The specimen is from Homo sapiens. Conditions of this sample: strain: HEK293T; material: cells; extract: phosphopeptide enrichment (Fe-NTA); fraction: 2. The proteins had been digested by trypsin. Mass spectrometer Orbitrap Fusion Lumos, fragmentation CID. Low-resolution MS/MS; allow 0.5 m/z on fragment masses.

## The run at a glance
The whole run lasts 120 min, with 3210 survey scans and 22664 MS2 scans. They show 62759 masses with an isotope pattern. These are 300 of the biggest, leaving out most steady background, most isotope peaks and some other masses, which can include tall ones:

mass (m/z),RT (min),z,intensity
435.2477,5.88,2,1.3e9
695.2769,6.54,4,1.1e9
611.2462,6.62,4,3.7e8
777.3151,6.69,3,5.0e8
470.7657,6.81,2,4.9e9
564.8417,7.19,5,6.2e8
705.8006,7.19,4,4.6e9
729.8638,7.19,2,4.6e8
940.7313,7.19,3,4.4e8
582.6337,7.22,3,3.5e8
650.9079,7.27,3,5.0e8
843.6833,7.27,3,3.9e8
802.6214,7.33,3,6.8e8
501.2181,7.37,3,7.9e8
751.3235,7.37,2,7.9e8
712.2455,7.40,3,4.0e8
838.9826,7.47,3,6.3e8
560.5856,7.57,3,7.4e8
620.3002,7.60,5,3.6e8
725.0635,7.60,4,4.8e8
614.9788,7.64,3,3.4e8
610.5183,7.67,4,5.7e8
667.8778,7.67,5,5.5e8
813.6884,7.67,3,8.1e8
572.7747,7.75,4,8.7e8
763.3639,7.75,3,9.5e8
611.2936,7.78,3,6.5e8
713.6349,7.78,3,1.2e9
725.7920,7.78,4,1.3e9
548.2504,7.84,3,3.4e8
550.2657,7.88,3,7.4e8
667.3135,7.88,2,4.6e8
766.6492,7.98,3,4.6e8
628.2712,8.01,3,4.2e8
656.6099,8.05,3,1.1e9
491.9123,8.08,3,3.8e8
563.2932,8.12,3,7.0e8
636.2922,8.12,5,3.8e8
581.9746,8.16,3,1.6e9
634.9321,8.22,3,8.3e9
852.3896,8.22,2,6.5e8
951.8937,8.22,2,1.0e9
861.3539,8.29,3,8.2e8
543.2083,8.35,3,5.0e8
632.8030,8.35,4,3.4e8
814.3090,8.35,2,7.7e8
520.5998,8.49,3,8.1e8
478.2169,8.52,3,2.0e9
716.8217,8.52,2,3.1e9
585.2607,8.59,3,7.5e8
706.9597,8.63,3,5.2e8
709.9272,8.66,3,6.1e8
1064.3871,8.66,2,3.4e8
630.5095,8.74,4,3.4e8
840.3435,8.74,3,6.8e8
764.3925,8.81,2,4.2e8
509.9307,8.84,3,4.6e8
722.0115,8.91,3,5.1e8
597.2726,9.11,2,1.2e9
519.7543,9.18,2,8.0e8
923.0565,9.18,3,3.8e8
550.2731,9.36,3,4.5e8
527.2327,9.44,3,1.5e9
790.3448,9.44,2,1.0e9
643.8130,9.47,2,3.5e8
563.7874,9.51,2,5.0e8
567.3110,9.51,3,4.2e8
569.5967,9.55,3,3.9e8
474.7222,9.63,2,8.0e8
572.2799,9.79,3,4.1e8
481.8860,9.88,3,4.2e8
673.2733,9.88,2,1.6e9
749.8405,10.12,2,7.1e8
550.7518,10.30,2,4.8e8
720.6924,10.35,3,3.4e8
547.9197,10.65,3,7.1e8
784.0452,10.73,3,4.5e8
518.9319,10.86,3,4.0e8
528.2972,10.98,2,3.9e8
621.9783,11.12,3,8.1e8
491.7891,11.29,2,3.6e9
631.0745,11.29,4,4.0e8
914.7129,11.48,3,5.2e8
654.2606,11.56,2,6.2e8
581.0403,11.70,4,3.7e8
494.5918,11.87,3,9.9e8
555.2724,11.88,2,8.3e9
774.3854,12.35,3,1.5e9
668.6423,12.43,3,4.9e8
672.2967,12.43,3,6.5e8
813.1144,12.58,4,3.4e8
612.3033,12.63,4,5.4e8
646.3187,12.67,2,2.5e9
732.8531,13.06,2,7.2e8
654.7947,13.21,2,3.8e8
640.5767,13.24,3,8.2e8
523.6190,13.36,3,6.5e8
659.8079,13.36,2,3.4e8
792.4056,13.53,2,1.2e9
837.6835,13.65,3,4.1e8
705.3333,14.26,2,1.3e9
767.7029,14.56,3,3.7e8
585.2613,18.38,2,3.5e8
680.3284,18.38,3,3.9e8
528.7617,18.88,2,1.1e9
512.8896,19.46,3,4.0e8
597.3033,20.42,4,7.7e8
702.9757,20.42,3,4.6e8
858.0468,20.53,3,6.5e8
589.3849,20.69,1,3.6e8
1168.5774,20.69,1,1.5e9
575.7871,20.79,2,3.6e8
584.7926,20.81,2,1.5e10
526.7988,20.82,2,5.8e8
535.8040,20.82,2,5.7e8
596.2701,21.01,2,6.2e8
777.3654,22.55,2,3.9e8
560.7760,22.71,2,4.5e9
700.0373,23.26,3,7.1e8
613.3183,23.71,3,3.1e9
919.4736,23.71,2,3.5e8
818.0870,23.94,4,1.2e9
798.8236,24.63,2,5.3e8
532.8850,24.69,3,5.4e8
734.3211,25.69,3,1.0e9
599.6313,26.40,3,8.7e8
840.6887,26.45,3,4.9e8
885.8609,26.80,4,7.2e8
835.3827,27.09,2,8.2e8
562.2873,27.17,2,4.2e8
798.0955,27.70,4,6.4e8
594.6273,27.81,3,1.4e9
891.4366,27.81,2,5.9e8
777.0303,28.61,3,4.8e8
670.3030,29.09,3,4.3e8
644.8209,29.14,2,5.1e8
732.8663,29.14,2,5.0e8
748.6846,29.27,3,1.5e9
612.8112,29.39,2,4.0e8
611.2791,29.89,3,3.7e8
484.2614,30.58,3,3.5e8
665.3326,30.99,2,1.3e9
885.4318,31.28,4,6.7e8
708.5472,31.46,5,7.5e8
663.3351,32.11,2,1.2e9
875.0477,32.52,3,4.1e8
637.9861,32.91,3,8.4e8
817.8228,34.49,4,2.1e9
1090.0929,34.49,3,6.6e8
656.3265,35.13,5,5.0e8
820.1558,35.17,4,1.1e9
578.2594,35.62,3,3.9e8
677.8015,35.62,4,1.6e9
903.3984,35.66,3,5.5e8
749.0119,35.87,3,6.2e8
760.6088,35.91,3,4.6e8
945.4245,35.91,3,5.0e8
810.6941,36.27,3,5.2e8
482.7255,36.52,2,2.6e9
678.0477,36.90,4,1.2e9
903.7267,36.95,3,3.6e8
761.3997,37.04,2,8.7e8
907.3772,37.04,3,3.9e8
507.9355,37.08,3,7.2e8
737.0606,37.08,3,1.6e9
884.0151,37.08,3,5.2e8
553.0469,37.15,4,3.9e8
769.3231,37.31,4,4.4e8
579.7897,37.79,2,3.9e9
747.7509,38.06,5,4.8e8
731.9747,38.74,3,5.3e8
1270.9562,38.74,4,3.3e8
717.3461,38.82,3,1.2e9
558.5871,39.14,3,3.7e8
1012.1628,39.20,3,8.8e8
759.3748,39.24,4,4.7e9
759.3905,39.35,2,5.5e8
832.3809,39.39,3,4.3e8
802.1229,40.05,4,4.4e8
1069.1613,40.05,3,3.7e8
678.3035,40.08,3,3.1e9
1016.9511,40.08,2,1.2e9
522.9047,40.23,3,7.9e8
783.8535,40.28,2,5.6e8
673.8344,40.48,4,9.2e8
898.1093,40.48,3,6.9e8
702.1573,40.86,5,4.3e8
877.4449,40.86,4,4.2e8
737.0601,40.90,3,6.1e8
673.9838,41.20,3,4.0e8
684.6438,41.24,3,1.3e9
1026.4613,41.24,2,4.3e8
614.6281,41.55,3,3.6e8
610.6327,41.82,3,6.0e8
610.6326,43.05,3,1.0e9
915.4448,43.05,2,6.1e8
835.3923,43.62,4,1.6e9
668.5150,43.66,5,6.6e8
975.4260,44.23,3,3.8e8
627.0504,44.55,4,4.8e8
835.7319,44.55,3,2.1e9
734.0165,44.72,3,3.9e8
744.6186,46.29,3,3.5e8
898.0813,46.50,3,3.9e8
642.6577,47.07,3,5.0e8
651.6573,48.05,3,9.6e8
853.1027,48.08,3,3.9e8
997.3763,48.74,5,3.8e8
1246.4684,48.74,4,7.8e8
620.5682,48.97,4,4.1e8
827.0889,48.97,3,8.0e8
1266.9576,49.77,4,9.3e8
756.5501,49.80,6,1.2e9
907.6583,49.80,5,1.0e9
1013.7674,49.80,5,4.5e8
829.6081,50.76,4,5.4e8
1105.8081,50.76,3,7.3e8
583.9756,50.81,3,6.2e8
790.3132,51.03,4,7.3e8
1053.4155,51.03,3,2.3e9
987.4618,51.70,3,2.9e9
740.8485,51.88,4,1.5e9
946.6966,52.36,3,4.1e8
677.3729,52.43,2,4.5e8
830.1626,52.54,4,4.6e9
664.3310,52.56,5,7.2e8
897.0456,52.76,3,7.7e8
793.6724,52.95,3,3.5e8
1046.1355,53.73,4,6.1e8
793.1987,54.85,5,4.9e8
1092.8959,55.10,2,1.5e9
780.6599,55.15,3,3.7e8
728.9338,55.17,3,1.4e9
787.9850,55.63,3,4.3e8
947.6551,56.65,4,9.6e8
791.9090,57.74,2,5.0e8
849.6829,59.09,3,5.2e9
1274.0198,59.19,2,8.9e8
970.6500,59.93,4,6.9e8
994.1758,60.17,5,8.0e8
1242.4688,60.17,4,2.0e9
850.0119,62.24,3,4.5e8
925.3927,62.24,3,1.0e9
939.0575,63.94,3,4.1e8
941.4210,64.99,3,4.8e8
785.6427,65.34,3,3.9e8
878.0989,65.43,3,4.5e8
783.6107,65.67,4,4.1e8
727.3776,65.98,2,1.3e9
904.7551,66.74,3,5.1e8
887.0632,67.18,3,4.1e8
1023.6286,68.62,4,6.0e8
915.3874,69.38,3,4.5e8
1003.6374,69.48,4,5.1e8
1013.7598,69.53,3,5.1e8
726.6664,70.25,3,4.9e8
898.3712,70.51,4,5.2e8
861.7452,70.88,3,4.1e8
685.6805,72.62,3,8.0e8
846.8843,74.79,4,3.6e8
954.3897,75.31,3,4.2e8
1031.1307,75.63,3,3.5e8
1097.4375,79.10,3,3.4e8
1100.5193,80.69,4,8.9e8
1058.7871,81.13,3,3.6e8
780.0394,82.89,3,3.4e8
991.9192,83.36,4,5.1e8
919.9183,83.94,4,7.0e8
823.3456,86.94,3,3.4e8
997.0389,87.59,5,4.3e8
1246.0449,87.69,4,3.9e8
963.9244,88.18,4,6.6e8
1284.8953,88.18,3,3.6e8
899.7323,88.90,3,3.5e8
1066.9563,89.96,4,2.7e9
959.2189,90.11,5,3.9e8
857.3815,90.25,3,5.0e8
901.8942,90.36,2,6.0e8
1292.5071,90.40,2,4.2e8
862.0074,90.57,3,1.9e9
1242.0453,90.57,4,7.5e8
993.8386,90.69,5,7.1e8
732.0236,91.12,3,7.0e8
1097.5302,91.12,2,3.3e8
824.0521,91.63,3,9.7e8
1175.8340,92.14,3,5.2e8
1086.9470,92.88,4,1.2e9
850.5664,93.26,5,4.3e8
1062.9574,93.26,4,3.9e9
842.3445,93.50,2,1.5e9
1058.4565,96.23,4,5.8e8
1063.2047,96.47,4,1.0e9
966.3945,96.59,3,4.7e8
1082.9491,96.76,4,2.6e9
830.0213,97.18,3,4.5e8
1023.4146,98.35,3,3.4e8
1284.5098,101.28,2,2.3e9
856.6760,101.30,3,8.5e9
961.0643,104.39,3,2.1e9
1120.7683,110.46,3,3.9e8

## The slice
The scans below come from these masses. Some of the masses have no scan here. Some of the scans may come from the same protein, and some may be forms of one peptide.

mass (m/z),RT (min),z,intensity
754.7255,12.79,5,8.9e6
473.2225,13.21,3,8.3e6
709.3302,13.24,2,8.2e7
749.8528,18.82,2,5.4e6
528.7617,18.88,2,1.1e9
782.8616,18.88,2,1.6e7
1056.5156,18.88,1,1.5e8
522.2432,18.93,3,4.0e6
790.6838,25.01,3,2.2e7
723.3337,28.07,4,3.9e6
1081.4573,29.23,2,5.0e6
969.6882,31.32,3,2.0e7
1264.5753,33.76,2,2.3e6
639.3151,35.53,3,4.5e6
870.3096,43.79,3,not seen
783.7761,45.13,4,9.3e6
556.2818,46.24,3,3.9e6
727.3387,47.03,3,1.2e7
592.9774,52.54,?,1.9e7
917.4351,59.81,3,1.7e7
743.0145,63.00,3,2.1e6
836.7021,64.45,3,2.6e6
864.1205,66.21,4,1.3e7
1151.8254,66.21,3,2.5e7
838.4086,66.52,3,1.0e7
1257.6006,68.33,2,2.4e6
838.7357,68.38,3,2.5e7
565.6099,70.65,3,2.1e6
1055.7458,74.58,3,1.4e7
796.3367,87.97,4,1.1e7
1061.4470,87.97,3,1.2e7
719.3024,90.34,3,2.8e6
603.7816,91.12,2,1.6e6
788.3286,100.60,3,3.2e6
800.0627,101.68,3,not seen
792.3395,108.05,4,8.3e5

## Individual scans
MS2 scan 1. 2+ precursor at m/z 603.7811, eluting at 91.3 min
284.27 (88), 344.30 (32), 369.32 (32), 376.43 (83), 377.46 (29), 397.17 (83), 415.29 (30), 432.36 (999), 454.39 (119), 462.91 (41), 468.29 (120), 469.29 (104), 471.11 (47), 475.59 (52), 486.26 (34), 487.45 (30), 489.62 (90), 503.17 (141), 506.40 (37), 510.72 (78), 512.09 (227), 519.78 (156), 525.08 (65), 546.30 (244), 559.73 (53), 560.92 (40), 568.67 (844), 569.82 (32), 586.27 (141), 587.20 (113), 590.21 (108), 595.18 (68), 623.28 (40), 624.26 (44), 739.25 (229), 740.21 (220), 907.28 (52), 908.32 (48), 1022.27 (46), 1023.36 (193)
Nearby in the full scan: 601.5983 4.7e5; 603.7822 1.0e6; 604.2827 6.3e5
Best hit: none found

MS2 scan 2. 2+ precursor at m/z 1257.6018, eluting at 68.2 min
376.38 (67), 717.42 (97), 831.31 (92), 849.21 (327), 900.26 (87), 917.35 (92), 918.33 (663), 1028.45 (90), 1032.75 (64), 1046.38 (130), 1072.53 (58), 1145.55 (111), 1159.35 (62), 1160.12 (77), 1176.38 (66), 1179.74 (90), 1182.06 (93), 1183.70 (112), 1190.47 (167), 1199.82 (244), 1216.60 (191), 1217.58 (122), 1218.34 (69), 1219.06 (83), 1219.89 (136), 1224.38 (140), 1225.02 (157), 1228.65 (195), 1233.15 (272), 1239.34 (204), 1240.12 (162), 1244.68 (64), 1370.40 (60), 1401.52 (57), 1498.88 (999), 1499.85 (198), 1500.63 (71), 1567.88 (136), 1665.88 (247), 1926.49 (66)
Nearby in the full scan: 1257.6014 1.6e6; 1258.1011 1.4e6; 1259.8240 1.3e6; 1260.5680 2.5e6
Best hit: [TMT6plex]-N[Deamidated]GTSGSDS[Phospho]PGQAVEAEEIVK[TMT6plex] (0.90)
Assignments:
376.38 → y1
717.42 → y4
831.31 → b7-H2O
849.21 → b7
917.35 → y6
918.33 → b8-H3PO4
1028.45 → y7-H2O
1046.38 → y7
1072.53 → b10-H3PO4
1145.55 → y8
1216.60 → y9
1217.58 → y9 13C
1370.40 → b13-H3PO4
1401.52 → y11
1498.88 → y12
1499.85 → y12 13C
1567.88 → y13-H3PO4
1665.88 → y13
1926.49 → b17

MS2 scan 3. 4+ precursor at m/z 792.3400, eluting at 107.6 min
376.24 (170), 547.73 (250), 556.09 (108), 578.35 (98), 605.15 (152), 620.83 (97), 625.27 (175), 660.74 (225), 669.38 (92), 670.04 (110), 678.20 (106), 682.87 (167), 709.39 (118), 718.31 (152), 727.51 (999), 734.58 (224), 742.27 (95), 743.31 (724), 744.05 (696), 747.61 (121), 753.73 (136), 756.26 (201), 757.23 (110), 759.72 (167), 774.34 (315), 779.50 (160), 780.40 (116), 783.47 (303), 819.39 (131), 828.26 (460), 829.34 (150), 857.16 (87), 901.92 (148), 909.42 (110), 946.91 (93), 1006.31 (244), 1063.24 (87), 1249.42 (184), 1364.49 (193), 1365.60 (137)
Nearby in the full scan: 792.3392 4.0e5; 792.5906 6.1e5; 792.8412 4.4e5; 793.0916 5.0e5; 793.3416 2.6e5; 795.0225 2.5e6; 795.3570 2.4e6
Best hit: [Acetyl]-ADVLDLHEAGGEDFAMDEDGDES[Phospho]IHK[TMT6plex] (0.99)
Assignments:
376.24 → y1
547.73 → y7²⁺
556.09 → b5
605.15 → y8²⁺
620.83 → y9-H3PO4²⁺
625.27 → b12²⁺
669.38 → b6
670.04 → y9²⁺
678.20 → y10-H3PO4²⁺
682.87 → b13²⁺
727.51 → y10²⁺
744.05 → y11-H3PO4²⁺
756.26 → b14²⁺
779.50 → y12-H3PO4²⁺
828.26 → y12²⁺
857.16 → b16²⁺
901.92 → y13²⁺
909.42 → y22³⁺
1006.31 → b9
1063.24 → b10
1249.42 → b12 or y20²⁺
1364.49 → b13
1365.60 → b13 13C

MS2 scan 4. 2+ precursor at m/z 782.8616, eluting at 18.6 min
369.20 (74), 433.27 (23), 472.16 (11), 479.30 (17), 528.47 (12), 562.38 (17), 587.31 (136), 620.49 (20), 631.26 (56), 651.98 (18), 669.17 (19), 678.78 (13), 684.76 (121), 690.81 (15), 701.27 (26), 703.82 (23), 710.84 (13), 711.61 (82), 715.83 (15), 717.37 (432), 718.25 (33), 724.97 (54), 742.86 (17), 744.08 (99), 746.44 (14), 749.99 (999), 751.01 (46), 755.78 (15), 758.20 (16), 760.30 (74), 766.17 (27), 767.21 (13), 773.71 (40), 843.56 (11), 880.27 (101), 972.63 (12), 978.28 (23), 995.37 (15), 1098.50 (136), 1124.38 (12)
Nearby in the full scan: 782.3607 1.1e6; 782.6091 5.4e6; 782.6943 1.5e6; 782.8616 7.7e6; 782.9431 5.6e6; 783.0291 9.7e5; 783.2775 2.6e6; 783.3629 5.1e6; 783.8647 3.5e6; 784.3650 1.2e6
Best hit: [TMT6plex]-LEDNPSSGS[Phospho]PPR (0.95)
Assignments:
369.20 → y3
587.31 → b3
701.27 → b4
766.17 → y8-H3PO4
773.71 → parent-H2O²⁺
880.27 → y9-H3PO4
978.28 → y9
995.37 → y10-H3PO4
1098.50 → b9-H3PO4
1124.38 → y11-H3PO4

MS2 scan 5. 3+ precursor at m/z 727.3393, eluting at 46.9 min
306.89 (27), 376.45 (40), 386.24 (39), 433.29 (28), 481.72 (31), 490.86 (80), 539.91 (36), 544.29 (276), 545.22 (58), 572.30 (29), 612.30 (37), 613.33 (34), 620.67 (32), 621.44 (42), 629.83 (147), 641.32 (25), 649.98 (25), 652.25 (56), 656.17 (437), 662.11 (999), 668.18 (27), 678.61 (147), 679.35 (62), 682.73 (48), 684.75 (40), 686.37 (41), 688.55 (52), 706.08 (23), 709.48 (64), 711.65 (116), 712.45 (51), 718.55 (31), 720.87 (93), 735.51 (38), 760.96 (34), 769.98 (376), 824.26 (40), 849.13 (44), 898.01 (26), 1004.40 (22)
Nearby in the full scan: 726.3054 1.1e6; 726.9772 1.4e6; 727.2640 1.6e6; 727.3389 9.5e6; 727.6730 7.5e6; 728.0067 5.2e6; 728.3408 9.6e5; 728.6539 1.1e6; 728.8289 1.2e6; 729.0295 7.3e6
Best hit: [TMT6plex]-RPEPSS[Phospho]DYDLS[Phospho]PAK[TMT6plex] (0.50); or [TMT6plex]-RPEPS[Phospho]SDYDLS[Phospho]PAK[TMT6plex] (0.45)
These differ only in where the modification sits.
Assignments under the best match:
376.45 → y1
386.24 → b1
433.29 → b6-H3PO4²⁺
490.86 → b7-H3PO4²⁺
539.91 → b7²⁺
544.29 → y3
545.22 → y3 13C
572.30 → b8-H3PO4²⁺
612.30 → b3
621.44 → b8²⁺
629.83 → b9-H3PO4²⁺
678.61 → b9²⁺
686.37 → b10-H3PO4²⁺
709.48 → b4
711.65 → y4
769.98 → b11-H3PO4²⁺
898.01 → y13²⁺

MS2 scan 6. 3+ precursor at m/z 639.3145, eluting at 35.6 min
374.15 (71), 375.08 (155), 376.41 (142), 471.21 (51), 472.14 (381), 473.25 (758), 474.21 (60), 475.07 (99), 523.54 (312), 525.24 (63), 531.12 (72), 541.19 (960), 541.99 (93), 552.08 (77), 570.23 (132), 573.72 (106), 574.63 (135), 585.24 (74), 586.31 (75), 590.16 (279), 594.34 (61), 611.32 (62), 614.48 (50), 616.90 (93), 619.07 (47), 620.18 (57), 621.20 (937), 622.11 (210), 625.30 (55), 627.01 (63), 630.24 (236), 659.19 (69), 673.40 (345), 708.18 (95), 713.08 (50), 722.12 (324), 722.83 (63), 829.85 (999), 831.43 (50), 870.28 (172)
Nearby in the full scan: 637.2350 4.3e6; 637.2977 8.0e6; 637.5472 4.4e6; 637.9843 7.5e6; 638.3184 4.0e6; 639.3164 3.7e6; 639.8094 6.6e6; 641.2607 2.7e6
Best hit: [TMT6plex]-T[Phospho]K[TMT6plex]S[Phospho]S[Phospho]MLPPK[TMT6plex] (0.45)
Assignments:
376.41 → y1
473.25 → y2
474.21 → y2 13C
570.23 → y3
574.63 → y7²⁺
673.40 → b7-H3PO4²⁺
722.12 → b7²⁺ or b8-H3PO4²⁺

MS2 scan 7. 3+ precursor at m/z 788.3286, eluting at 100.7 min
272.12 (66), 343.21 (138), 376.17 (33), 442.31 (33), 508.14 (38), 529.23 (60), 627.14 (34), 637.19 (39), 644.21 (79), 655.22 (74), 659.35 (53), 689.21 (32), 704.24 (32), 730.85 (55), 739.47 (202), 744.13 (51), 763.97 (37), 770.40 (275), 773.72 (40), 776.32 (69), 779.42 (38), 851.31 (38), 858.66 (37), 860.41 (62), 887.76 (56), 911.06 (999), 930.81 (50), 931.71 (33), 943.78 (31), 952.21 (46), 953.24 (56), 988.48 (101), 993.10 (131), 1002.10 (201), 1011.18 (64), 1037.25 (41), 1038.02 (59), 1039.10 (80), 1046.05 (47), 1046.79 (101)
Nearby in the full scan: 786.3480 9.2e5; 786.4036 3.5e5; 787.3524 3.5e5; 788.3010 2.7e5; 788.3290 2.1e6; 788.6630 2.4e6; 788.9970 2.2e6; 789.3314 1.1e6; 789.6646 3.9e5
Best hit: [Acetyl]-MLTDSGGGGTS[Phospho]FEEDLDSVAPR (0.60); or [Acetyl]-MLTDSGGGGT[Phospho]SFEEDLDSVAPR (0.25); or [Acetyl]-MLTDSGGGGTSFEEDLDS[Phospho]VAPR (0.10)
These differ only in where the modification sits.
Assignments under the best match:
272.12 → y2
343.21 → y3
442.31 → y4
529.23 → y5
644.21 → y6
704.24 → b7
739.47 → y7-H2O
860.41 → b16²⁺
930.81 → y18²⁺
988.48 → y19²⁺
1002.10 → b19-H2O²⁺
1039.10 → y20²⁺
1046.05 → b21-H3PO4²⁺
1046.79 → b20²⁺ or y21-H3PO4²⁺

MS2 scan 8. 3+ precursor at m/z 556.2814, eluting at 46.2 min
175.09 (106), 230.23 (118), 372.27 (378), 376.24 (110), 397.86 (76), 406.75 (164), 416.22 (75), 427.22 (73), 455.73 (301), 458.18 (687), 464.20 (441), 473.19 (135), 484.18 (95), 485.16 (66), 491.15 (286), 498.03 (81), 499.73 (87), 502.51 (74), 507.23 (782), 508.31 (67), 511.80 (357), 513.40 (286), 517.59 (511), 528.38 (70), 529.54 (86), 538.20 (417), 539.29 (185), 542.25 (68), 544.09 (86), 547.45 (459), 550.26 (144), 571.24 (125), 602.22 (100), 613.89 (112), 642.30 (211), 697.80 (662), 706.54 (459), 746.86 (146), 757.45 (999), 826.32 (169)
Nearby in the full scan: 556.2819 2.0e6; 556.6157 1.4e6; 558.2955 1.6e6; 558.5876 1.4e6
Best hit: [TMT6plex]-IIGEDS[Phospho]PSRLDR (0.95)
Assignments:
175.09 → y1
372.27 → y6²⁺
406.75 → y7-H3PO4²⁺
455.73 → y7²⁺
502.51 → b7-H2O²⁺
513.40 → b3 or y8²⁺
542.25 → y4-NH3
550.26 → parent-H2O³⁺
613.89 → y11-H3PO4²⁺
642.30 → b4
697.80 → b11-H3PO4²⁺
746.86 → b11²⁺
757.45 → b5

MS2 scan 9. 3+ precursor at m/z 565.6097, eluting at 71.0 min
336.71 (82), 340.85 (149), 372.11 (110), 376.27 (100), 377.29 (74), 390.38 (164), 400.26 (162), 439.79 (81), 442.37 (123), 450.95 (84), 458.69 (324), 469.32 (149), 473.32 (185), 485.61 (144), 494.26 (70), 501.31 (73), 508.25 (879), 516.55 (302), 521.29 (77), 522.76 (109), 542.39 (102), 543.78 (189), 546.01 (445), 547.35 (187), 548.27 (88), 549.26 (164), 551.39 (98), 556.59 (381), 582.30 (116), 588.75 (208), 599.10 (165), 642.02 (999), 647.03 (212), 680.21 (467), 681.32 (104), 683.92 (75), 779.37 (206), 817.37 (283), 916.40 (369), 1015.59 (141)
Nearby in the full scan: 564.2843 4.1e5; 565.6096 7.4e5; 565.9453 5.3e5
Best hit: [TMT6plex]-EDDLDVVLS[Phospho]PQR (0.90)
Assignments:
340.85 → y5²⁺
390.38 → y6²⁺
400.26 → y3
439.79 → y7²⁺
458.69 → b6²⁺
469.32 → y4-H3PO4
508.25 → b7²⁺
549.26 → y4-H2O
582.30 → y5-H3PO4
680.21 → y5
681.32 → y5 13C
779.37 → y6
817.37 → b5
916.40 → b6
1015.59 → b7

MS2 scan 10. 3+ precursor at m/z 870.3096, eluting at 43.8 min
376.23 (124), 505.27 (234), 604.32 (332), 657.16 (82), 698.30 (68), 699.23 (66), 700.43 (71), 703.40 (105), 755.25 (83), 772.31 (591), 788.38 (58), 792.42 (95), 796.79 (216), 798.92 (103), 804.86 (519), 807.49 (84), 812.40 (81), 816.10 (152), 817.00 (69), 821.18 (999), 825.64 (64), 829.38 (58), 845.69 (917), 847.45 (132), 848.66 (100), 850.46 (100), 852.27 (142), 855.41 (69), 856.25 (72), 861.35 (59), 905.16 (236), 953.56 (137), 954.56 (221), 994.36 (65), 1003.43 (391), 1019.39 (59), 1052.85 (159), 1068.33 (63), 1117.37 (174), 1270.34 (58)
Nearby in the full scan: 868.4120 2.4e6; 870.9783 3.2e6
Best hit: no confident match

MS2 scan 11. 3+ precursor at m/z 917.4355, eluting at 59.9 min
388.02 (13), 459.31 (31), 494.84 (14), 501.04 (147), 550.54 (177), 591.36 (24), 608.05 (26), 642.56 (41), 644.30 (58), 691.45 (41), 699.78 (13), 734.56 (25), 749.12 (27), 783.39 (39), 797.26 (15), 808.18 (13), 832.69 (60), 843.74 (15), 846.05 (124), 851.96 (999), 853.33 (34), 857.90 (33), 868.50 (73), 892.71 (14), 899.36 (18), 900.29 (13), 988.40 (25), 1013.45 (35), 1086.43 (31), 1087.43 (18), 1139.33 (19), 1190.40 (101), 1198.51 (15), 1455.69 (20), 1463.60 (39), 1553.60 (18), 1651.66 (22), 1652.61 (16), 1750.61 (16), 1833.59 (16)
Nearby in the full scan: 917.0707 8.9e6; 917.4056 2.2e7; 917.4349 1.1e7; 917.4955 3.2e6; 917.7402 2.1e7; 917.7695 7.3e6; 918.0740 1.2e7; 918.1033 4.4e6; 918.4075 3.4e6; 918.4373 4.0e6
Best hit: [TMT6plex]-GPEEEEIGS[Phospho]PEPMAAPASASQK[TMT6plex] (0.90)
Assignments:
459.31 → y7²⁺
591.36 → y3
846.05 → b13²⁺
868.50 → b15-H3PO4²⁺
988.40 → y8
1013.45 → b7
1190.40 → y10
1463.60 → b11

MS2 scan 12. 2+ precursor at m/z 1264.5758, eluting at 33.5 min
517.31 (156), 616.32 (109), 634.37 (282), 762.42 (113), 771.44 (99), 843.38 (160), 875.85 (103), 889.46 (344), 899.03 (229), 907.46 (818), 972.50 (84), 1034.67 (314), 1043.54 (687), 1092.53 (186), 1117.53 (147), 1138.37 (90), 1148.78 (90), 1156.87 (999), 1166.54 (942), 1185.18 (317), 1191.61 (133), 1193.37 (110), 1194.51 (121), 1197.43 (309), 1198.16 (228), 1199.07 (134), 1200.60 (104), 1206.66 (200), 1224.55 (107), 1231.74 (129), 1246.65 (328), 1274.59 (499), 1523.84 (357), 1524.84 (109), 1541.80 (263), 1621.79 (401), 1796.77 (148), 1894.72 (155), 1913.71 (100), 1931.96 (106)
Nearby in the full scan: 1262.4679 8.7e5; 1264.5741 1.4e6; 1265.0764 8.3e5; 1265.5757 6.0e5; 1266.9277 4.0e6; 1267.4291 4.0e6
Best hit: [TMT6plex]-DSSDSADGRAT[Phospho]PSENLVPSSAR (0.80)
Assignments:
517.31 → y5
616.32 → b4-H2O or y6
634.37 → b4
762.42 → y15-H3PO4²⁺
843.38 → y8 or b14²⁺
889.46 → b7-H2O
899.03 → y18-H3PO4²⁺
907.46 → b7
972.50 → y9
1043.54 → y21-H3PO4²⁺
1092.53 → a9 or y21²⁺
1156.87 → y11
1191.61 → b10
1274.59 → b11-H3PO4
1523.84 → y15-H3PO4
1524.84 → y15-H3PO4 13C
1621.79 → y15
1894.72 → y18 or b16-H2O

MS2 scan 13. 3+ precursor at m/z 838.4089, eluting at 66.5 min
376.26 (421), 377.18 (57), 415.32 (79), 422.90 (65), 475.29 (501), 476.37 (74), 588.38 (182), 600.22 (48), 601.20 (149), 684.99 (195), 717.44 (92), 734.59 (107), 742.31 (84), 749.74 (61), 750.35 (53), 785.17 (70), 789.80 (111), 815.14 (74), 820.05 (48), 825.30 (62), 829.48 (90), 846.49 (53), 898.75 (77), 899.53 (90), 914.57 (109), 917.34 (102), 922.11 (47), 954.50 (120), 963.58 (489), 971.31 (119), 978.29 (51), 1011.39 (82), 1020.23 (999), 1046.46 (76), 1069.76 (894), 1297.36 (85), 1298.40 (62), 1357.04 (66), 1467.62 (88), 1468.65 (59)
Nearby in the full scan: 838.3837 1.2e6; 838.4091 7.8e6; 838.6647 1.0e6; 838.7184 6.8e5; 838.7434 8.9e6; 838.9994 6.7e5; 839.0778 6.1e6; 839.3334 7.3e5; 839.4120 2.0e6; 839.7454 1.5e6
Against scan 2, this peptide measures about 0.98 Da lighter. The peaks in common include scan 2's y1, y4 and y7.
Best hit: [TMT6plex]-NGTSGSDS[Phospho]PGQAVEAEEIVK[TMT6plex] (0.55); or [TMT6plex]-NGTSGS[Phospho]DSPGQAVEAEEIVK[TMT6plex] (0.15); or [TMT6plex]-NGTS[Phospho]GSDSPGQAVEAEEIVK[TMT6plex] (0.15); or [TMT6plex]-NGT[Phospho]SGSDSPGQAVEAEEIVK[TMT6plex] (0.05)
These differ only in where the modification sits.
Assignments under the best match:
376.26 → y1
377.18 → y1 13C
475.29 → y2
476.37 → y2 13C
588.38 → y3
600.22 → b11-H3PO4²⁺
684.99 → b12²⁺
717.44 → y4
734.59 → b13²⁺
789.80 → b14-H2O²⁺
825.30 → b15-H2O²⁺
829.48 → y5-NH3
846.49 → y5
898.75 → b16²⁺
899.53 → y6-H2O
914.57 → b17-H3PO4²⁺
917.34 → b8-H3PO4
954.50 → b17-H2O²⁺ or y16-NH3²⁺
963.58 → b17²⁺
971.31 → b18-H3PO4²⁺
1011.39 → b18-H2O²⁺ or b18-NH3²⁺
1020.23 → b18²⁺
1046.46 → y7
1069.76 → b19²⁺
1297.36 → b11
1298.40 → b11 13C
1467.62 → b13
1468.65 → b13 13C

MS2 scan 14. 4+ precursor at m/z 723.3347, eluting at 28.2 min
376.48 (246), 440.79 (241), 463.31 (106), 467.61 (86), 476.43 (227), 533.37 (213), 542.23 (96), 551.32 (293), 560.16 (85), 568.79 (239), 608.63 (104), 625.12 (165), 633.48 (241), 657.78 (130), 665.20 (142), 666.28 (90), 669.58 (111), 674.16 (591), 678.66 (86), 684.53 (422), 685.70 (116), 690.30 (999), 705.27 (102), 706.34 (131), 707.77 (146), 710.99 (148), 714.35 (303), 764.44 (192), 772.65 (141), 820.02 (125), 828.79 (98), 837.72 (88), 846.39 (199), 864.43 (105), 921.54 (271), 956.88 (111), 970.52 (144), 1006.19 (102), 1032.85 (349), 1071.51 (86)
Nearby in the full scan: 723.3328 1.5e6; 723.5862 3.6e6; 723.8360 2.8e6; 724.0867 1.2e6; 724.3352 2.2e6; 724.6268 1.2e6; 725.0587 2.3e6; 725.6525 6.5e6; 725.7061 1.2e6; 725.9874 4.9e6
Best hit: [TMT6plex]-ALHSNQANAELT[Phospho]DDEHENESK[TMT6plex] (0.99)
Assignments:
440.79 → b6²⁺
463.31 → y2
476.43 → b7²⁺
533.37 → b8²⁺ or b3-H2O
551.32 → b3
568.79 → b9²⁺
633.48 → b10²⁺
690.30 → b11²⁺
706.34 → y4
707.77 → y10-H3PO4²⁺ or y16-H2O³⁺
764.44 → y11-H3PO4²⁺
837.72 → b13²⁺
846.39 → b14-H3PO4²⁺
864.43 → y13-H3PO4²⁺ or y20³⁺
921.54 → y14-H3PO4²⁺
956.88 → y15-H3PO4²⁺
970.52 → y14²⁺
1006.19 → y15²⁺

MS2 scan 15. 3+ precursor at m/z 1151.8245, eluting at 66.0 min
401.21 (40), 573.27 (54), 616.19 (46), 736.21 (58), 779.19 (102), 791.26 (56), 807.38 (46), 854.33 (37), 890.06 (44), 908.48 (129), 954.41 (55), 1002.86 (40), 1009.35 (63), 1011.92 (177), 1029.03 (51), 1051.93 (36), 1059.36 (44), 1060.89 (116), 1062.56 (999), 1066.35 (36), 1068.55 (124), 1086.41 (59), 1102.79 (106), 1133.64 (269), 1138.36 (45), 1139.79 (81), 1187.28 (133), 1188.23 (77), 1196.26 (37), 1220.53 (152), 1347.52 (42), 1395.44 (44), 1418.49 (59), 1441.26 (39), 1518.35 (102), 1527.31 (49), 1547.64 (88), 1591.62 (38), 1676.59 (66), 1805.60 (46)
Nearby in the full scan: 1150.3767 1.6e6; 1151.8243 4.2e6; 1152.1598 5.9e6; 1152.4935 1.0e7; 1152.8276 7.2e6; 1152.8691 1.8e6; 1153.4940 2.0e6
Best hit: [TMT6plex]-EEGAYETGS[Phospho]GGAEEEAEDLSAPSAAYTAEPR (0.95)
Assignments:
401.21 → y3
573.27 → y5
616.19 → b4
736.21 → y6
779.19 → b5
807.38 → y7
854.33 → b15-H3PO4²⁺
908.48 → b6
1009.35 → b7
1011.92 → b18-H3PO4²⁺
1051.93 → b18-H2O²⁺
1060.89 → b18²⁺
1062.56 → y10
1066.35 → b8
1068.55 → b19-H3PO4²⁺
1102.79 → y22-NH3²⁺
1133.64 → y11
1187.28 → b21-H2O²⁺
1220.53 → y12
1347.52 → b11
1418.49 → b12
1441.26 → b26²⁺
1518.35 → b28-H2O²⁺
1527.31 → b28²⁺
1547.64 → b13
1676.59 → b14
1805.60 → b15

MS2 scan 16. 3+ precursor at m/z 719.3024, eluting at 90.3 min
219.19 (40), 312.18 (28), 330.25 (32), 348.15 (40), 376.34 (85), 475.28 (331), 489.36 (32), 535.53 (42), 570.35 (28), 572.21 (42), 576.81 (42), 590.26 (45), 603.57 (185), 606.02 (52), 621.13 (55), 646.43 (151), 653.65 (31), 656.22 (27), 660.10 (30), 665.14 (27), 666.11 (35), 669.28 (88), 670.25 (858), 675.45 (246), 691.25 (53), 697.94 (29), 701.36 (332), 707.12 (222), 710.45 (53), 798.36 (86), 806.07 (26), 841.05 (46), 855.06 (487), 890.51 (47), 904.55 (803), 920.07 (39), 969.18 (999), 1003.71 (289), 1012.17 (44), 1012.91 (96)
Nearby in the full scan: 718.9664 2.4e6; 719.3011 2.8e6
Best hit: [TMT6plex]-HEEEEWT[Phospho]DDDLVESL selected as M+1 (0.99)
Assignments:
219.19 → y2
330.25 → y3-H2O
348.15 → y3
576.81 → b7-H3PO4²⁺
675.45 → y6
798.36 → b10²⁺
806.07 → b11-H3PO4²⁺
855.06 → b11²⁺
904.55 → b12²⁺
920.07 → b13-H3PO4²⁺
969.18 → b13²⁺
1003.71 → b14-H2O²⁺

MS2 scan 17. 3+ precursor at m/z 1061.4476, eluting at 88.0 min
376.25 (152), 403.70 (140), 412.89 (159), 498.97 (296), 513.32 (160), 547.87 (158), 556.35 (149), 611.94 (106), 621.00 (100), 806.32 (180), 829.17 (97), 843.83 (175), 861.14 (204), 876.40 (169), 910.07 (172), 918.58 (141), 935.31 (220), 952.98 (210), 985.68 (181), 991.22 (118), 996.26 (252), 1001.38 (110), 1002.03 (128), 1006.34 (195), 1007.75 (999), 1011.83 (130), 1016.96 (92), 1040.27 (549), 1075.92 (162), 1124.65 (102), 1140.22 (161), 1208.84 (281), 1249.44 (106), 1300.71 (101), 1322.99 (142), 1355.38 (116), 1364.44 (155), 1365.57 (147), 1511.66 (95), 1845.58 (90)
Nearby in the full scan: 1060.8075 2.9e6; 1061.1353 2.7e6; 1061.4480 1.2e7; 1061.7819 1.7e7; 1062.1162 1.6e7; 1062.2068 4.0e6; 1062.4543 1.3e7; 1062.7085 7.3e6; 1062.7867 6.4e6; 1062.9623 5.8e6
Against scan 3, the neutral mass is about 15.99 Da heavier. Shared peaks include that scan's b9, b13, y1 and y7²⁺. Moved by the same mass, divided by the ion's charge: that scan's y13²⁺ to 910.07.
Best hit: [Acetyl]-ADVLDLHEAGGEDFAM[Oxidation]DEDGDES[Phospho]IHK[TMT6plex] (0.99)
Assignments:
376.25 → y1
403.70 → b7²⁺
412.89 → y5-H3PO4²⁺
498.97 → y7-H3PO4²⁺
513.32 → y2
547.87 → y7²⁺
556.35 → b5 or y8-H3PO4²⁺
621.00 → y9-H3PO4²⁺
806.32 → b7
861.14 → y13-H3PO4²⁺
876.40 → y21³⁺
910.07 → y13²⁺
918.58 → y14-H3PO4²⁺
935.31 → b8
985.68 → y24³⁺
996.26 → y7-H3PO4
1006.34 → b9
1040.27 → y17-H3PO4²⁺
1124.65 → y18²⁺
1140.22 → y19-H3PO4²⁺
1249.44 → b12
1355.38 → b25-H3PO4²⁺ or y10-H3PO4
1364.44 → b13
1365.57 → b13 13C
1511.66 → b14

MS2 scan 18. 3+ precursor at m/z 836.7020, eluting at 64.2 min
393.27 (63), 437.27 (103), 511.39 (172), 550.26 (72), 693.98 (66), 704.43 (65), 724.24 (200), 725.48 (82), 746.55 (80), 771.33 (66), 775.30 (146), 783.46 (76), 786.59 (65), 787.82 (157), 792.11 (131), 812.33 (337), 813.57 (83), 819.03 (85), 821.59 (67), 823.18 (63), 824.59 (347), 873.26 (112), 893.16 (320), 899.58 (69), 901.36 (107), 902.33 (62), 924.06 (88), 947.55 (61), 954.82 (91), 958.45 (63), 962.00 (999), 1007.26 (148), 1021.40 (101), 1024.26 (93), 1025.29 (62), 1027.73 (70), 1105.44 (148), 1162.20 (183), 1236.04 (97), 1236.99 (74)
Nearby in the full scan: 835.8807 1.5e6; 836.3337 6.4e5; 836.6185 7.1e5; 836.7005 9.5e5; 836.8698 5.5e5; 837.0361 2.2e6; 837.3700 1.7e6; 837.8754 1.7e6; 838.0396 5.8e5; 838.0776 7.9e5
Best hit: [TMT6plex]-ELNSEVGS[Phospho]ETESNVDSEFAR (0.45); or [TMT6plex]-ELNSEVGSET[Phospho]ESNVDSEFAR (0.20); or [TMT6plex]-ELNS[Phospho]EVGSETESNVDSEFAR (0.15); or [TMT6plex]-ELNSEVGSETES[Phospho]NVDSEFAR (0.05)
These differ only in where the modification sits.
Assignments under the best match:
393.27 → y3
693.98 → b11-H3PO4²⁺
724.24 → y6
786.59 → b12²⁺
823.18 → y7
893.16 → b14²⁺
901.36 → b6 or b15-H3PO4²⁺
958.45 → b7
962.00 → y17²⁺
1007.26 → y9-NH3
1024.26 → y9
1025.29 → y9 13C

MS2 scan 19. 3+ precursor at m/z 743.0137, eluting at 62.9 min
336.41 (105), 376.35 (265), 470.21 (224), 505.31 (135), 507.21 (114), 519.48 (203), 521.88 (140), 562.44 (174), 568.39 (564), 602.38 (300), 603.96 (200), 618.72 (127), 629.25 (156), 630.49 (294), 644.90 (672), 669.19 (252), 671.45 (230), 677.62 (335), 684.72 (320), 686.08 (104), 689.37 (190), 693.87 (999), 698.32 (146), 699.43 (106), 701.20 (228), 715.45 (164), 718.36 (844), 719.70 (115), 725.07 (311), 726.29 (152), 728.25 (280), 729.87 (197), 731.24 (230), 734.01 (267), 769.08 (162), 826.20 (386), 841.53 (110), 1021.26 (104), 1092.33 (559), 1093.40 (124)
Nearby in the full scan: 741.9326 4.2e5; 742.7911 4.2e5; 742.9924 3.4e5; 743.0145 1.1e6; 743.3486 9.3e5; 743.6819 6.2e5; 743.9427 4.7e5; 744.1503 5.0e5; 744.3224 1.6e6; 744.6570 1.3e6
Best hit: [TMT6plex]-DPS[Phospho]PEADAPVLGS[Phospho]PEK[TMT6plex] (0.99)
Assignments:
336.41 → y4-H3PO4²⁺
376.35 → y1
470.21 → y6²⁺
505.31 → y2
519.48 → y8-H3PO4²⁺
568.39 → y8²⁺
602.38 → y3
603.96 → y9²⁺
644.90 → b10²⁺
671.45 → y4-H3PO4
701.20 → b11²⁺
728.25 → y5-H3PO4
729.87 → b12²⁺
769.08 → y4
826.20 → y5
841.53 → y6-H3PO4
1021.26 → b7
1092.33 → b8
1093.40 → b8 13C

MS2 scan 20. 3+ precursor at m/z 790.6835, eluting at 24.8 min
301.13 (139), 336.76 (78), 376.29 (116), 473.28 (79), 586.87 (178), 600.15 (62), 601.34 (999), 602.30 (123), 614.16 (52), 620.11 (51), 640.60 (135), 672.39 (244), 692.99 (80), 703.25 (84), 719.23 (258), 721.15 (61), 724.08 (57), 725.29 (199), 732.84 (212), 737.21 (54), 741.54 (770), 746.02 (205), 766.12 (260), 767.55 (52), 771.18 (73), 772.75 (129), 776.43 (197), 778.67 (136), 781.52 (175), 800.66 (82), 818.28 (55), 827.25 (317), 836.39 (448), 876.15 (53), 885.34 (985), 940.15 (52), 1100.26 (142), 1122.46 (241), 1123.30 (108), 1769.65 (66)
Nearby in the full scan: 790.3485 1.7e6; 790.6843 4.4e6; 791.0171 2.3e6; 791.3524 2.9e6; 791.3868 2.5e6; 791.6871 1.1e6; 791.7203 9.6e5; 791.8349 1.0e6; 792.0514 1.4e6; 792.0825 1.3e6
Best hit: [TMT6plex]-S[Phospho]PGS[Phospho]TPTT[Phospho]PTSSQAPQK[TMT6plex] (0.35); or [TMT6plex]-S[Phospho]PGST[Phospho]PTT[Phospho]PTSSQAPQK[TMT6plex] (0.35); or [TMT6plex]-S[Phospho]PGS[Phospho]TPT[Phospho]TPTSSQAPQK[TMT6plex] (0.10); or [TMT6plex]-S[Phospho]PGST[Phospho]PT[Phospho]TPTSSQAPQK[TMT6plex] (0.10)
These differ only in where the modification sits.
Assignments under the best match:
301.13 → y3²⁺
336.76 → y4²⁺
376.29 → y1
586.87 → y9²⁺
600.15 → b8²⁺
601.34 → y3
602.30 → y3 13C
620.11 → b4-H3PO4
672.39 → y4
719.23 → y11-H2O²⁺ or y11-NH3²⁺
721.15 → b5-H3PO4
737.21 → b12-H3PO4²⁺
767.55 → y12-H2O²⁺
776.43 → y12²⁺
800.66 → y5 or b13-H3PO4²⁺
818.28 → b6-H3PO4
827.25 → y13²⁺
836.39 → b14-H3PO4²⁺
876.15 → b14-H2O²⁺
885.34 → b14²⁺
1769.65 → b14

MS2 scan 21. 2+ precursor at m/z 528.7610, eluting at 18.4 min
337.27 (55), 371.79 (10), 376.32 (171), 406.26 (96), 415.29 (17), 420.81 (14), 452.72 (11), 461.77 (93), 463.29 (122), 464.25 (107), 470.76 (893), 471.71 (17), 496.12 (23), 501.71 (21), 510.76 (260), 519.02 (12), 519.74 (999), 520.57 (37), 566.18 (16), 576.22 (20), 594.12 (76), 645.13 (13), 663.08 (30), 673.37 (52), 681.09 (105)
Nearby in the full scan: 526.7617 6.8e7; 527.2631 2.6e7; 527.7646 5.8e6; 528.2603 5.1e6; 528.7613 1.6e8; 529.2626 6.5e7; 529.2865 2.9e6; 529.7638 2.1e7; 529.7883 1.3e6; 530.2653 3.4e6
Best hit: [Acetyl]-SSS[Phospho]PLSK[TMT6plex] (0.85); or [Acetyl]-SSS[Phospho]PISK[TMT6plex] (0.15)
The sequence fits with Ile and with Leu.
Assignments under the best match:
337.27 → y4²⁺
376.32 → y1
463.29 → y2
496.12 → b5-H3PO4
519.74 → parent-H2O²⁺
594.12 → b5
663.08 → b6-H2O
673.37 → y4
681.09 → b6

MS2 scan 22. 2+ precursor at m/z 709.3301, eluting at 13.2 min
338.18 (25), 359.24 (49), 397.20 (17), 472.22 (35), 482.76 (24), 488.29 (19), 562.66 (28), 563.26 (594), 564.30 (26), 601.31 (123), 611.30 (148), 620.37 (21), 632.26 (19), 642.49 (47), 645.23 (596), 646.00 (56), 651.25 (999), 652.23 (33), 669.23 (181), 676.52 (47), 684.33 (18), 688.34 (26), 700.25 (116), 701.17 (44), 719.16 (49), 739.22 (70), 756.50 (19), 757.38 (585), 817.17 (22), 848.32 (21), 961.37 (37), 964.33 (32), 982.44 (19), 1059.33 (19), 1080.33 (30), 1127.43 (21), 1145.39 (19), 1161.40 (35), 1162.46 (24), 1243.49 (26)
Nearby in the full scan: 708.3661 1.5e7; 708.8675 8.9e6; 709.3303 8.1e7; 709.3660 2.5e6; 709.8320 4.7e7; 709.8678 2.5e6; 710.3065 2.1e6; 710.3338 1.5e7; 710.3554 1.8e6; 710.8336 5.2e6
Best hit: [TMT6plex]-EIESS[Phospho]PQYR (0.98)
Assignments:
338.18 → y2
359.24 → b1
472.22 → b2
563.26 → y4
564.30 → y4 13C
601.31 → b3
632.26 → y5-H3PO4
688.34 → b4
700.25 → parent-H2O²⁺
757.38 → b5-H3PO4
817.17 → y6
848.32 → y7-H3PO4
961.37 → y8-H3PO4
982.44 → b7-H3PO4
1080.33 → b7
1243.49 → b8

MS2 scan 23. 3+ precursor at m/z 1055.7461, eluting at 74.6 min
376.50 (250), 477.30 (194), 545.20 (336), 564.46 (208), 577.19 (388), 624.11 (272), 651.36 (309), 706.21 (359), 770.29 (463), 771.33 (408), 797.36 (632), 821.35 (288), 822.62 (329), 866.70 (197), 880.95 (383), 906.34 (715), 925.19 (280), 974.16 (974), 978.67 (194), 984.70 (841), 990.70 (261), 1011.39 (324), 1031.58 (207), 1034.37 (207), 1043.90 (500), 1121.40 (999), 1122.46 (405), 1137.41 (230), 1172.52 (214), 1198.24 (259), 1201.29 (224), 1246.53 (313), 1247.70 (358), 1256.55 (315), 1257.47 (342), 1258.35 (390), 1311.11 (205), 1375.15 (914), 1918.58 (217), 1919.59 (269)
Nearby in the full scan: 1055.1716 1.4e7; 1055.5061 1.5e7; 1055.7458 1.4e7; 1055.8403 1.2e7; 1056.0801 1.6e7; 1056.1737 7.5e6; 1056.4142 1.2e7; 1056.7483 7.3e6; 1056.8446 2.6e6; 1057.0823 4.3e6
Best hit: none found

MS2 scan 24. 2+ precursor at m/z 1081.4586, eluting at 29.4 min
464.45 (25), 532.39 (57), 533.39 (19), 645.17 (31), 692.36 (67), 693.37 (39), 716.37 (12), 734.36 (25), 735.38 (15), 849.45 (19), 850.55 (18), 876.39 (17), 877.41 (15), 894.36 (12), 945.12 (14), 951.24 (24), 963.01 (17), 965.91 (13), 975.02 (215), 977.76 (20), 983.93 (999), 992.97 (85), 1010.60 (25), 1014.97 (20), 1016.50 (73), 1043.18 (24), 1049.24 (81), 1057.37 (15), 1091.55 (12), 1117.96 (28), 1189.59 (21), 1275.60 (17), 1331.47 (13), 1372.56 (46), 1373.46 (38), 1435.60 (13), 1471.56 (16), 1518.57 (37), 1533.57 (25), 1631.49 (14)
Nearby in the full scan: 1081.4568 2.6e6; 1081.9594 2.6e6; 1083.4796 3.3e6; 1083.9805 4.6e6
Best hit: [TMT6plex]-LYADS[Phospho]DS[Phospho]GDDSDK[TMT6plex]R (0.50); or [TMT6plex]-LYADSDS[Phospho]GDDS[Phospho]DK[TMT6plex]R (0.35)
These differ only in where the modification sits.
Assignments under the best match:
532.39 → y2
533.39 → y2 13C
692.36 → b4
693.37 → b4 13C
734.36 → y4
735.38 → y4 13C
849.45 → y5
876.39 → b6-H3PO4
1043.18 → b7-H3PO4
1372.56 → y10-H3PO4
1373.46 → y10-H3PO4 13C

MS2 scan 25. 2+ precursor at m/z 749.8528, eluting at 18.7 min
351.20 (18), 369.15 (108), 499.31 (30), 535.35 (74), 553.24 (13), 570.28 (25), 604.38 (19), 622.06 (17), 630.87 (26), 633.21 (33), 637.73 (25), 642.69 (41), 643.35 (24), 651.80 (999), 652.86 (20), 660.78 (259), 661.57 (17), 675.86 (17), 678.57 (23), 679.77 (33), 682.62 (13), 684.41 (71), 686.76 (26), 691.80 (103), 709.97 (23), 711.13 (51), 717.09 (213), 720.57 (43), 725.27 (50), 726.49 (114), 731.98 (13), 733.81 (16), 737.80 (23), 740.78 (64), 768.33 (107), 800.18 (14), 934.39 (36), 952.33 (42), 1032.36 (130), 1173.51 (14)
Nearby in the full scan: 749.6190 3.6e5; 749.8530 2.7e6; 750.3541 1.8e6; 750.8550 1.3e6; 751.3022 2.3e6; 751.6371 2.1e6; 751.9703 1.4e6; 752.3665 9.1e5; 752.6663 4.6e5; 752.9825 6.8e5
Best hit: [TMT6plex]-LRAES[Phospho]PS[Phospho]PPR (0.99)
Assignments:
369.15 → y3
499.31 → b2
535.35 → y5-H3PO4
570.28 → b3
633.21 → y5
740.78 → parent-H2O²⁺
768.33 → b5-H3PO4
1032.36 → b7-H3PO4

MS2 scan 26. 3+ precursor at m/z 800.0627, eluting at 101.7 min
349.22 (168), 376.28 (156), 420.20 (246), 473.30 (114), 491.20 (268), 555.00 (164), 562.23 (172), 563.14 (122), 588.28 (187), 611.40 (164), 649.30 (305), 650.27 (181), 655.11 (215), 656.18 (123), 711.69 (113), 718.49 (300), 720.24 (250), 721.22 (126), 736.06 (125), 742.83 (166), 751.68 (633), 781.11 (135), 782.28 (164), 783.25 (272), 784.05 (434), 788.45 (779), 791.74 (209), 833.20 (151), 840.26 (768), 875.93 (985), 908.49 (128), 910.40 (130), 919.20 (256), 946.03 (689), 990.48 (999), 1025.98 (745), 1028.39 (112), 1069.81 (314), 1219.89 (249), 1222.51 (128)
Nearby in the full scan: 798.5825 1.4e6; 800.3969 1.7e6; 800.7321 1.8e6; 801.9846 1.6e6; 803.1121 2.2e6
Best hit: [TMT6plex]-GS[Phospho]PQSAAAELSSGLLASAAASSR (0.60); or [TMT6plex]-GSPQS[Phospho]AAAELSSGLLASAAASSR (0.20)
These differ only in where the modification sits.
Assignments under the best match:
349.22 → y3
420.20 → y4
473.30 → y5-H2O
491.20 → y5
562.23 → y6
611.40 → b10²⁺
649.30 → y7
655.11 → b11²⁺
720.24 → y8
721.22 → y8 13C
783.25 → b14²⁺
840.26 → b15²⁺
875.93 → b16²⁺
908.49 → b7
919.20 → b17²⁺
990.48 → b19²⁺
1025.98 → b20²⁺

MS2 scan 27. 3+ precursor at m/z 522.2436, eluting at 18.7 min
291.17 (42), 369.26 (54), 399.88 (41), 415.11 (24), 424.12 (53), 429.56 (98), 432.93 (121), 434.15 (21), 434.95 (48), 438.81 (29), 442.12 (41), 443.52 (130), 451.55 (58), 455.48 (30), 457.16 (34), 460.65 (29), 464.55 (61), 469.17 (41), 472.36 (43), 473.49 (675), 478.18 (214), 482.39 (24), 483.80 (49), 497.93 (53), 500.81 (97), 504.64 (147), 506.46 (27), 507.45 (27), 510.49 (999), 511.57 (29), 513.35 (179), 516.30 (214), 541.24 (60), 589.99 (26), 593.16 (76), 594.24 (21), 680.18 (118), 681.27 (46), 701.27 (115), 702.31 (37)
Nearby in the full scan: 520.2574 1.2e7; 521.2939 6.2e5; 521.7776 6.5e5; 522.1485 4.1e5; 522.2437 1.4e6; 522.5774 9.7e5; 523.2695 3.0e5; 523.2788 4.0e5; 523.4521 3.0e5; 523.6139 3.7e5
Best hit: [TMT6plex]-LEDNPSSGS[Phospho]PPR (0.50); or [TMT6plex]-LEDNPSS[Phospho]GSPPR (0.25); or [TMT6plex]-LEDNPS[Phospho]SGSPPR (0.15)
These differ only in where the modification sits.
Assignments under the best match:
432.93 → y8²⁺
443.52 → b6²⁺
472.36 → b2
478.18 → b7-H2O²⁺ or b7-NH3²⁺
516.30 → parent-H2O³⁺
593.16 → y5
594.24 → y5 13C
680.18 → y6
681.27 → y6 13C
701.27 → b4
702.31 → b4 13C

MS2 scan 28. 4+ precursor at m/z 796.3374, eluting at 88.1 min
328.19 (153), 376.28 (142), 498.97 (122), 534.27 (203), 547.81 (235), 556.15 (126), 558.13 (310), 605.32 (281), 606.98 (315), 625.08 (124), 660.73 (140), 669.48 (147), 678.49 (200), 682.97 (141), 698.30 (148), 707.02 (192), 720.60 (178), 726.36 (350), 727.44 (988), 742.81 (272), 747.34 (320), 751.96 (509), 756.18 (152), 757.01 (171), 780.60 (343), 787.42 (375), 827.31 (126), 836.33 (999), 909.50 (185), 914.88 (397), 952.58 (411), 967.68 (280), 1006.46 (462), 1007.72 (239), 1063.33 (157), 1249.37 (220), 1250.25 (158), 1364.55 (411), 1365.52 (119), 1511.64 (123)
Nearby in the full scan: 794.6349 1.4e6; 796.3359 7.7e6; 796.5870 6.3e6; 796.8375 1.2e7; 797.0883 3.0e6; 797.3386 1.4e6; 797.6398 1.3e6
Same neutral mass as scan 17, in a different charge state and at about the same time. Shared peaks include that scan's b9, b12, b13, b14, y1 and y7²⁺.
Best hit: [Acetyl]-ADVLDLHEAGGEDFAM[Oxidation]DEDGDES[Phospho]IHK[TMT6plex] (0.99)
Assignments:
328.19 → b3
376.28 → y1
498.97 → y7-H3PO4²⁺
547.81 → y7²⁺
556.15 → b5
605.32 → y8²⁺
606.98 → y13³⁺
669.48 → b6
678.49 → y10-H3PO4²⁺
682.97 → b13²⁺
726.36 → y17³⁺
727.44 → y10²⁺
747.34 → b14-H2O²⁺
751.96 → y11-H3PO4²⁺
756.18 → b14²⁺
836.33 → y12²⁺
914.88 → y22³⁺
952.58 → y23³⁺
967.68 → y14²⁺
1006.46 → b9
1063.33 → b10
1249.37 → b12
1250.25 → b12 13C
1364.55 → b13
1365.52 → b13 13C
1511.64 → b14

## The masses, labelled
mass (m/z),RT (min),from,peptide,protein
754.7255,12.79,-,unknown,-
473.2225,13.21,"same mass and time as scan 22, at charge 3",[TMT6plex]-EIESS[Phospho]PQYR,ATXN2L
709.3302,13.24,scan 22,[TMT6plex]-EIESS[Phospho]PQYR,ATXN2L
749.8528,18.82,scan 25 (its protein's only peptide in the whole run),[TMT6plex]-LRAES[Phospho]PS[Phospho]PPR,MNX1 (rests on one peptide)
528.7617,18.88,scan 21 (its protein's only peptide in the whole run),[Acetyl]-SSS[Phospho]PLSK[TMT6plex],UBA1 (or a close relative) (rests on one peptide)
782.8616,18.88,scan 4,[TMT6plex]-LEDNPSSGS[Phospho]PPR,CTDSPL2
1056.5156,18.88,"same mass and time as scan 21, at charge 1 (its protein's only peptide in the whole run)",[Acetyl]-SSS[Phospho]PLSK[TMT6plex],UBA1 (or a close relative) (rests on one peptide)
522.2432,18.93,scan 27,[TMT6plex]-LEDNPSSGS[Phospho]PPR (site uncertain),CTDSPL2
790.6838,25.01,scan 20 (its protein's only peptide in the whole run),[TMT6plex]-S[Phospho]PGS[Phospho]TPTT[Phospho]PTSSQAPQK[TMT6plex] (site uncertain),NUP214 (rests on one peptide)
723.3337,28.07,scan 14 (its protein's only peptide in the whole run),[TMT6plex]-ALHSNQANAELT[Phospho]DDEHENESK[TMT6plex],CEP162 (rests on one peptide)
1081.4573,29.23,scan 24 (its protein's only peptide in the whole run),[TMT6plex]-LYADS[Phospho]DS[Phospho]GDDSDK[TMT6plex]R (site uncertain),KIF1C (rests on one peptide)
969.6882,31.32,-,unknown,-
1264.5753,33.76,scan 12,[TMT6plex]-DSSDSADGRAT[Phospho]PSENLVPSSAR (uncertain),"CPSF7, if the peptide is right"
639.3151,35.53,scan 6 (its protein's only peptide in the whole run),[TMT6plex]-T[Phospho]K[TMT6plex]S[Phospho]S[Phospho]MLPPK[TMT6plex] (only a guess),"FAM120AOS, if the peptide is right (rests on one peptide)"
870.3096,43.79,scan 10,unknown,-
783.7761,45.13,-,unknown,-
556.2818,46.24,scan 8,[TMT6plex]-IIGEDS[Phospho]PSRLDR,NCOR2
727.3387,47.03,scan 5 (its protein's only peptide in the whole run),[TMT6plex]-RPEPSS[Phospho]DYDLS[Phospho]PAK[TMT6plex] (site uncertain),BCOR (rests on one peptide)
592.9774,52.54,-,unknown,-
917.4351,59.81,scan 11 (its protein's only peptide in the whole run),[TMT6plex]-GPEEEEIGS[Phospho]PEPMAAPASASQK[TMT6plex],KIF22 (rests on one peptide)
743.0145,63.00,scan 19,[TMT6plex]-DPS[Phospho]PEADAPVLGS[Phospho]PEK[TMT6plex],CASC3
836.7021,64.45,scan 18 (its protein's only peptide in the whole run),[TMT6plex]-ELNSEVGS[Phospho]ETESNVDSEFAR (site uncertain),DTNA (rests on one peptide)
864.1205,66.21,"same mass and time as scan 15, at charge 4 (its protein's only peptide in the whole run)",[TMT6plex]-EEGAYETGS[Phospho]GGAEEEAEDLSAPSAAYTAEPR,HIC2 (rests on one peptide)
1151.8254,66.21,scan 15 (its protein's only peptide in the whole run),[TMT6plex]-EEGAYETGS[Phospho]GGAEEEAEDLSAPSAAYTAEPR,HIC2 (rests on one peptide)
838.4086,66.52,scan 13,[TMT6plex]-NGTSGSDS[Phospho]PGQAVEAEEIVK[TMT6plex] (site uncertain),CTDSPL2
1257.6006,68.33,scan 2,[TMT6plex]-N[Deamidated]GTSGSDS[Phospho]PGQAVEAEEIVK[TMT6plex],CTDSPL2
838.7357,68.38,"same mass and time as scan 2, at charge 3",[TMT6plex]-N[Deamidated]GTSGSDS[Phospho]PGQAVEAEEIVK[TMT6plex],CTDSPL2
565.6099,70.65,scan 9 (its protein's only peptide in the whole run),[TMT6plex]-EDDLDVVLS[Phospho]PQR,EIF4ENIF1 (rests on one peptide)
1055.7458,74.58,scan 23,unknown,-
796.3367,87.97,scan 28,[Acetyl]-ADVLDLHEAGGEDFAM[Oxidation]DEDGDES[Phospho]IHK[TMT6plex],RBM8A
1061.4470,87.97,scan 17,[Acetyl]-ADVLDLHEAGGEDFAM[Oxidation]DEDGDES[Phospho]IHK[TMT6plex],RBM8A
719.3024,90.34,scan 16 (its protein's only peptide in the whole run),[TMT6plex]-HEEEEWT[Phospho]DDDLVESL selected as M+1,CCNH (rests on one peptide)
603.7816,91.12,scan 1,unknown,-
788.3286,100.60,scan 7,[Acetyl]-MLTDSGGGGTS[Phospho]FEEDLDSVAPR (site uncertain),ANKHD1
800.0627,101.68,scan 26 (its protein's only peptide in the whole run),[TMT6plex]-GS[Phospho]PQSAAAELSSGLLASAAASSR (uncertain),"FOXC1, if the peptide is right (rests on one peptide)"
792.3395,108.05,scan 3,[Acetyl]-ADVLDLHEAGGEDFAMDEDGDES[Phospho]IHK[TMT6plex],RBM8A

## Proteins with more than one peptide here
- Scans 2, 4, 13 and 27: 2 peptides of CTD small phosphatase-like protein 2 (CTDSPL2, Q05D32). These scans cover residues 126-137 and 158-177 of its 466 residues.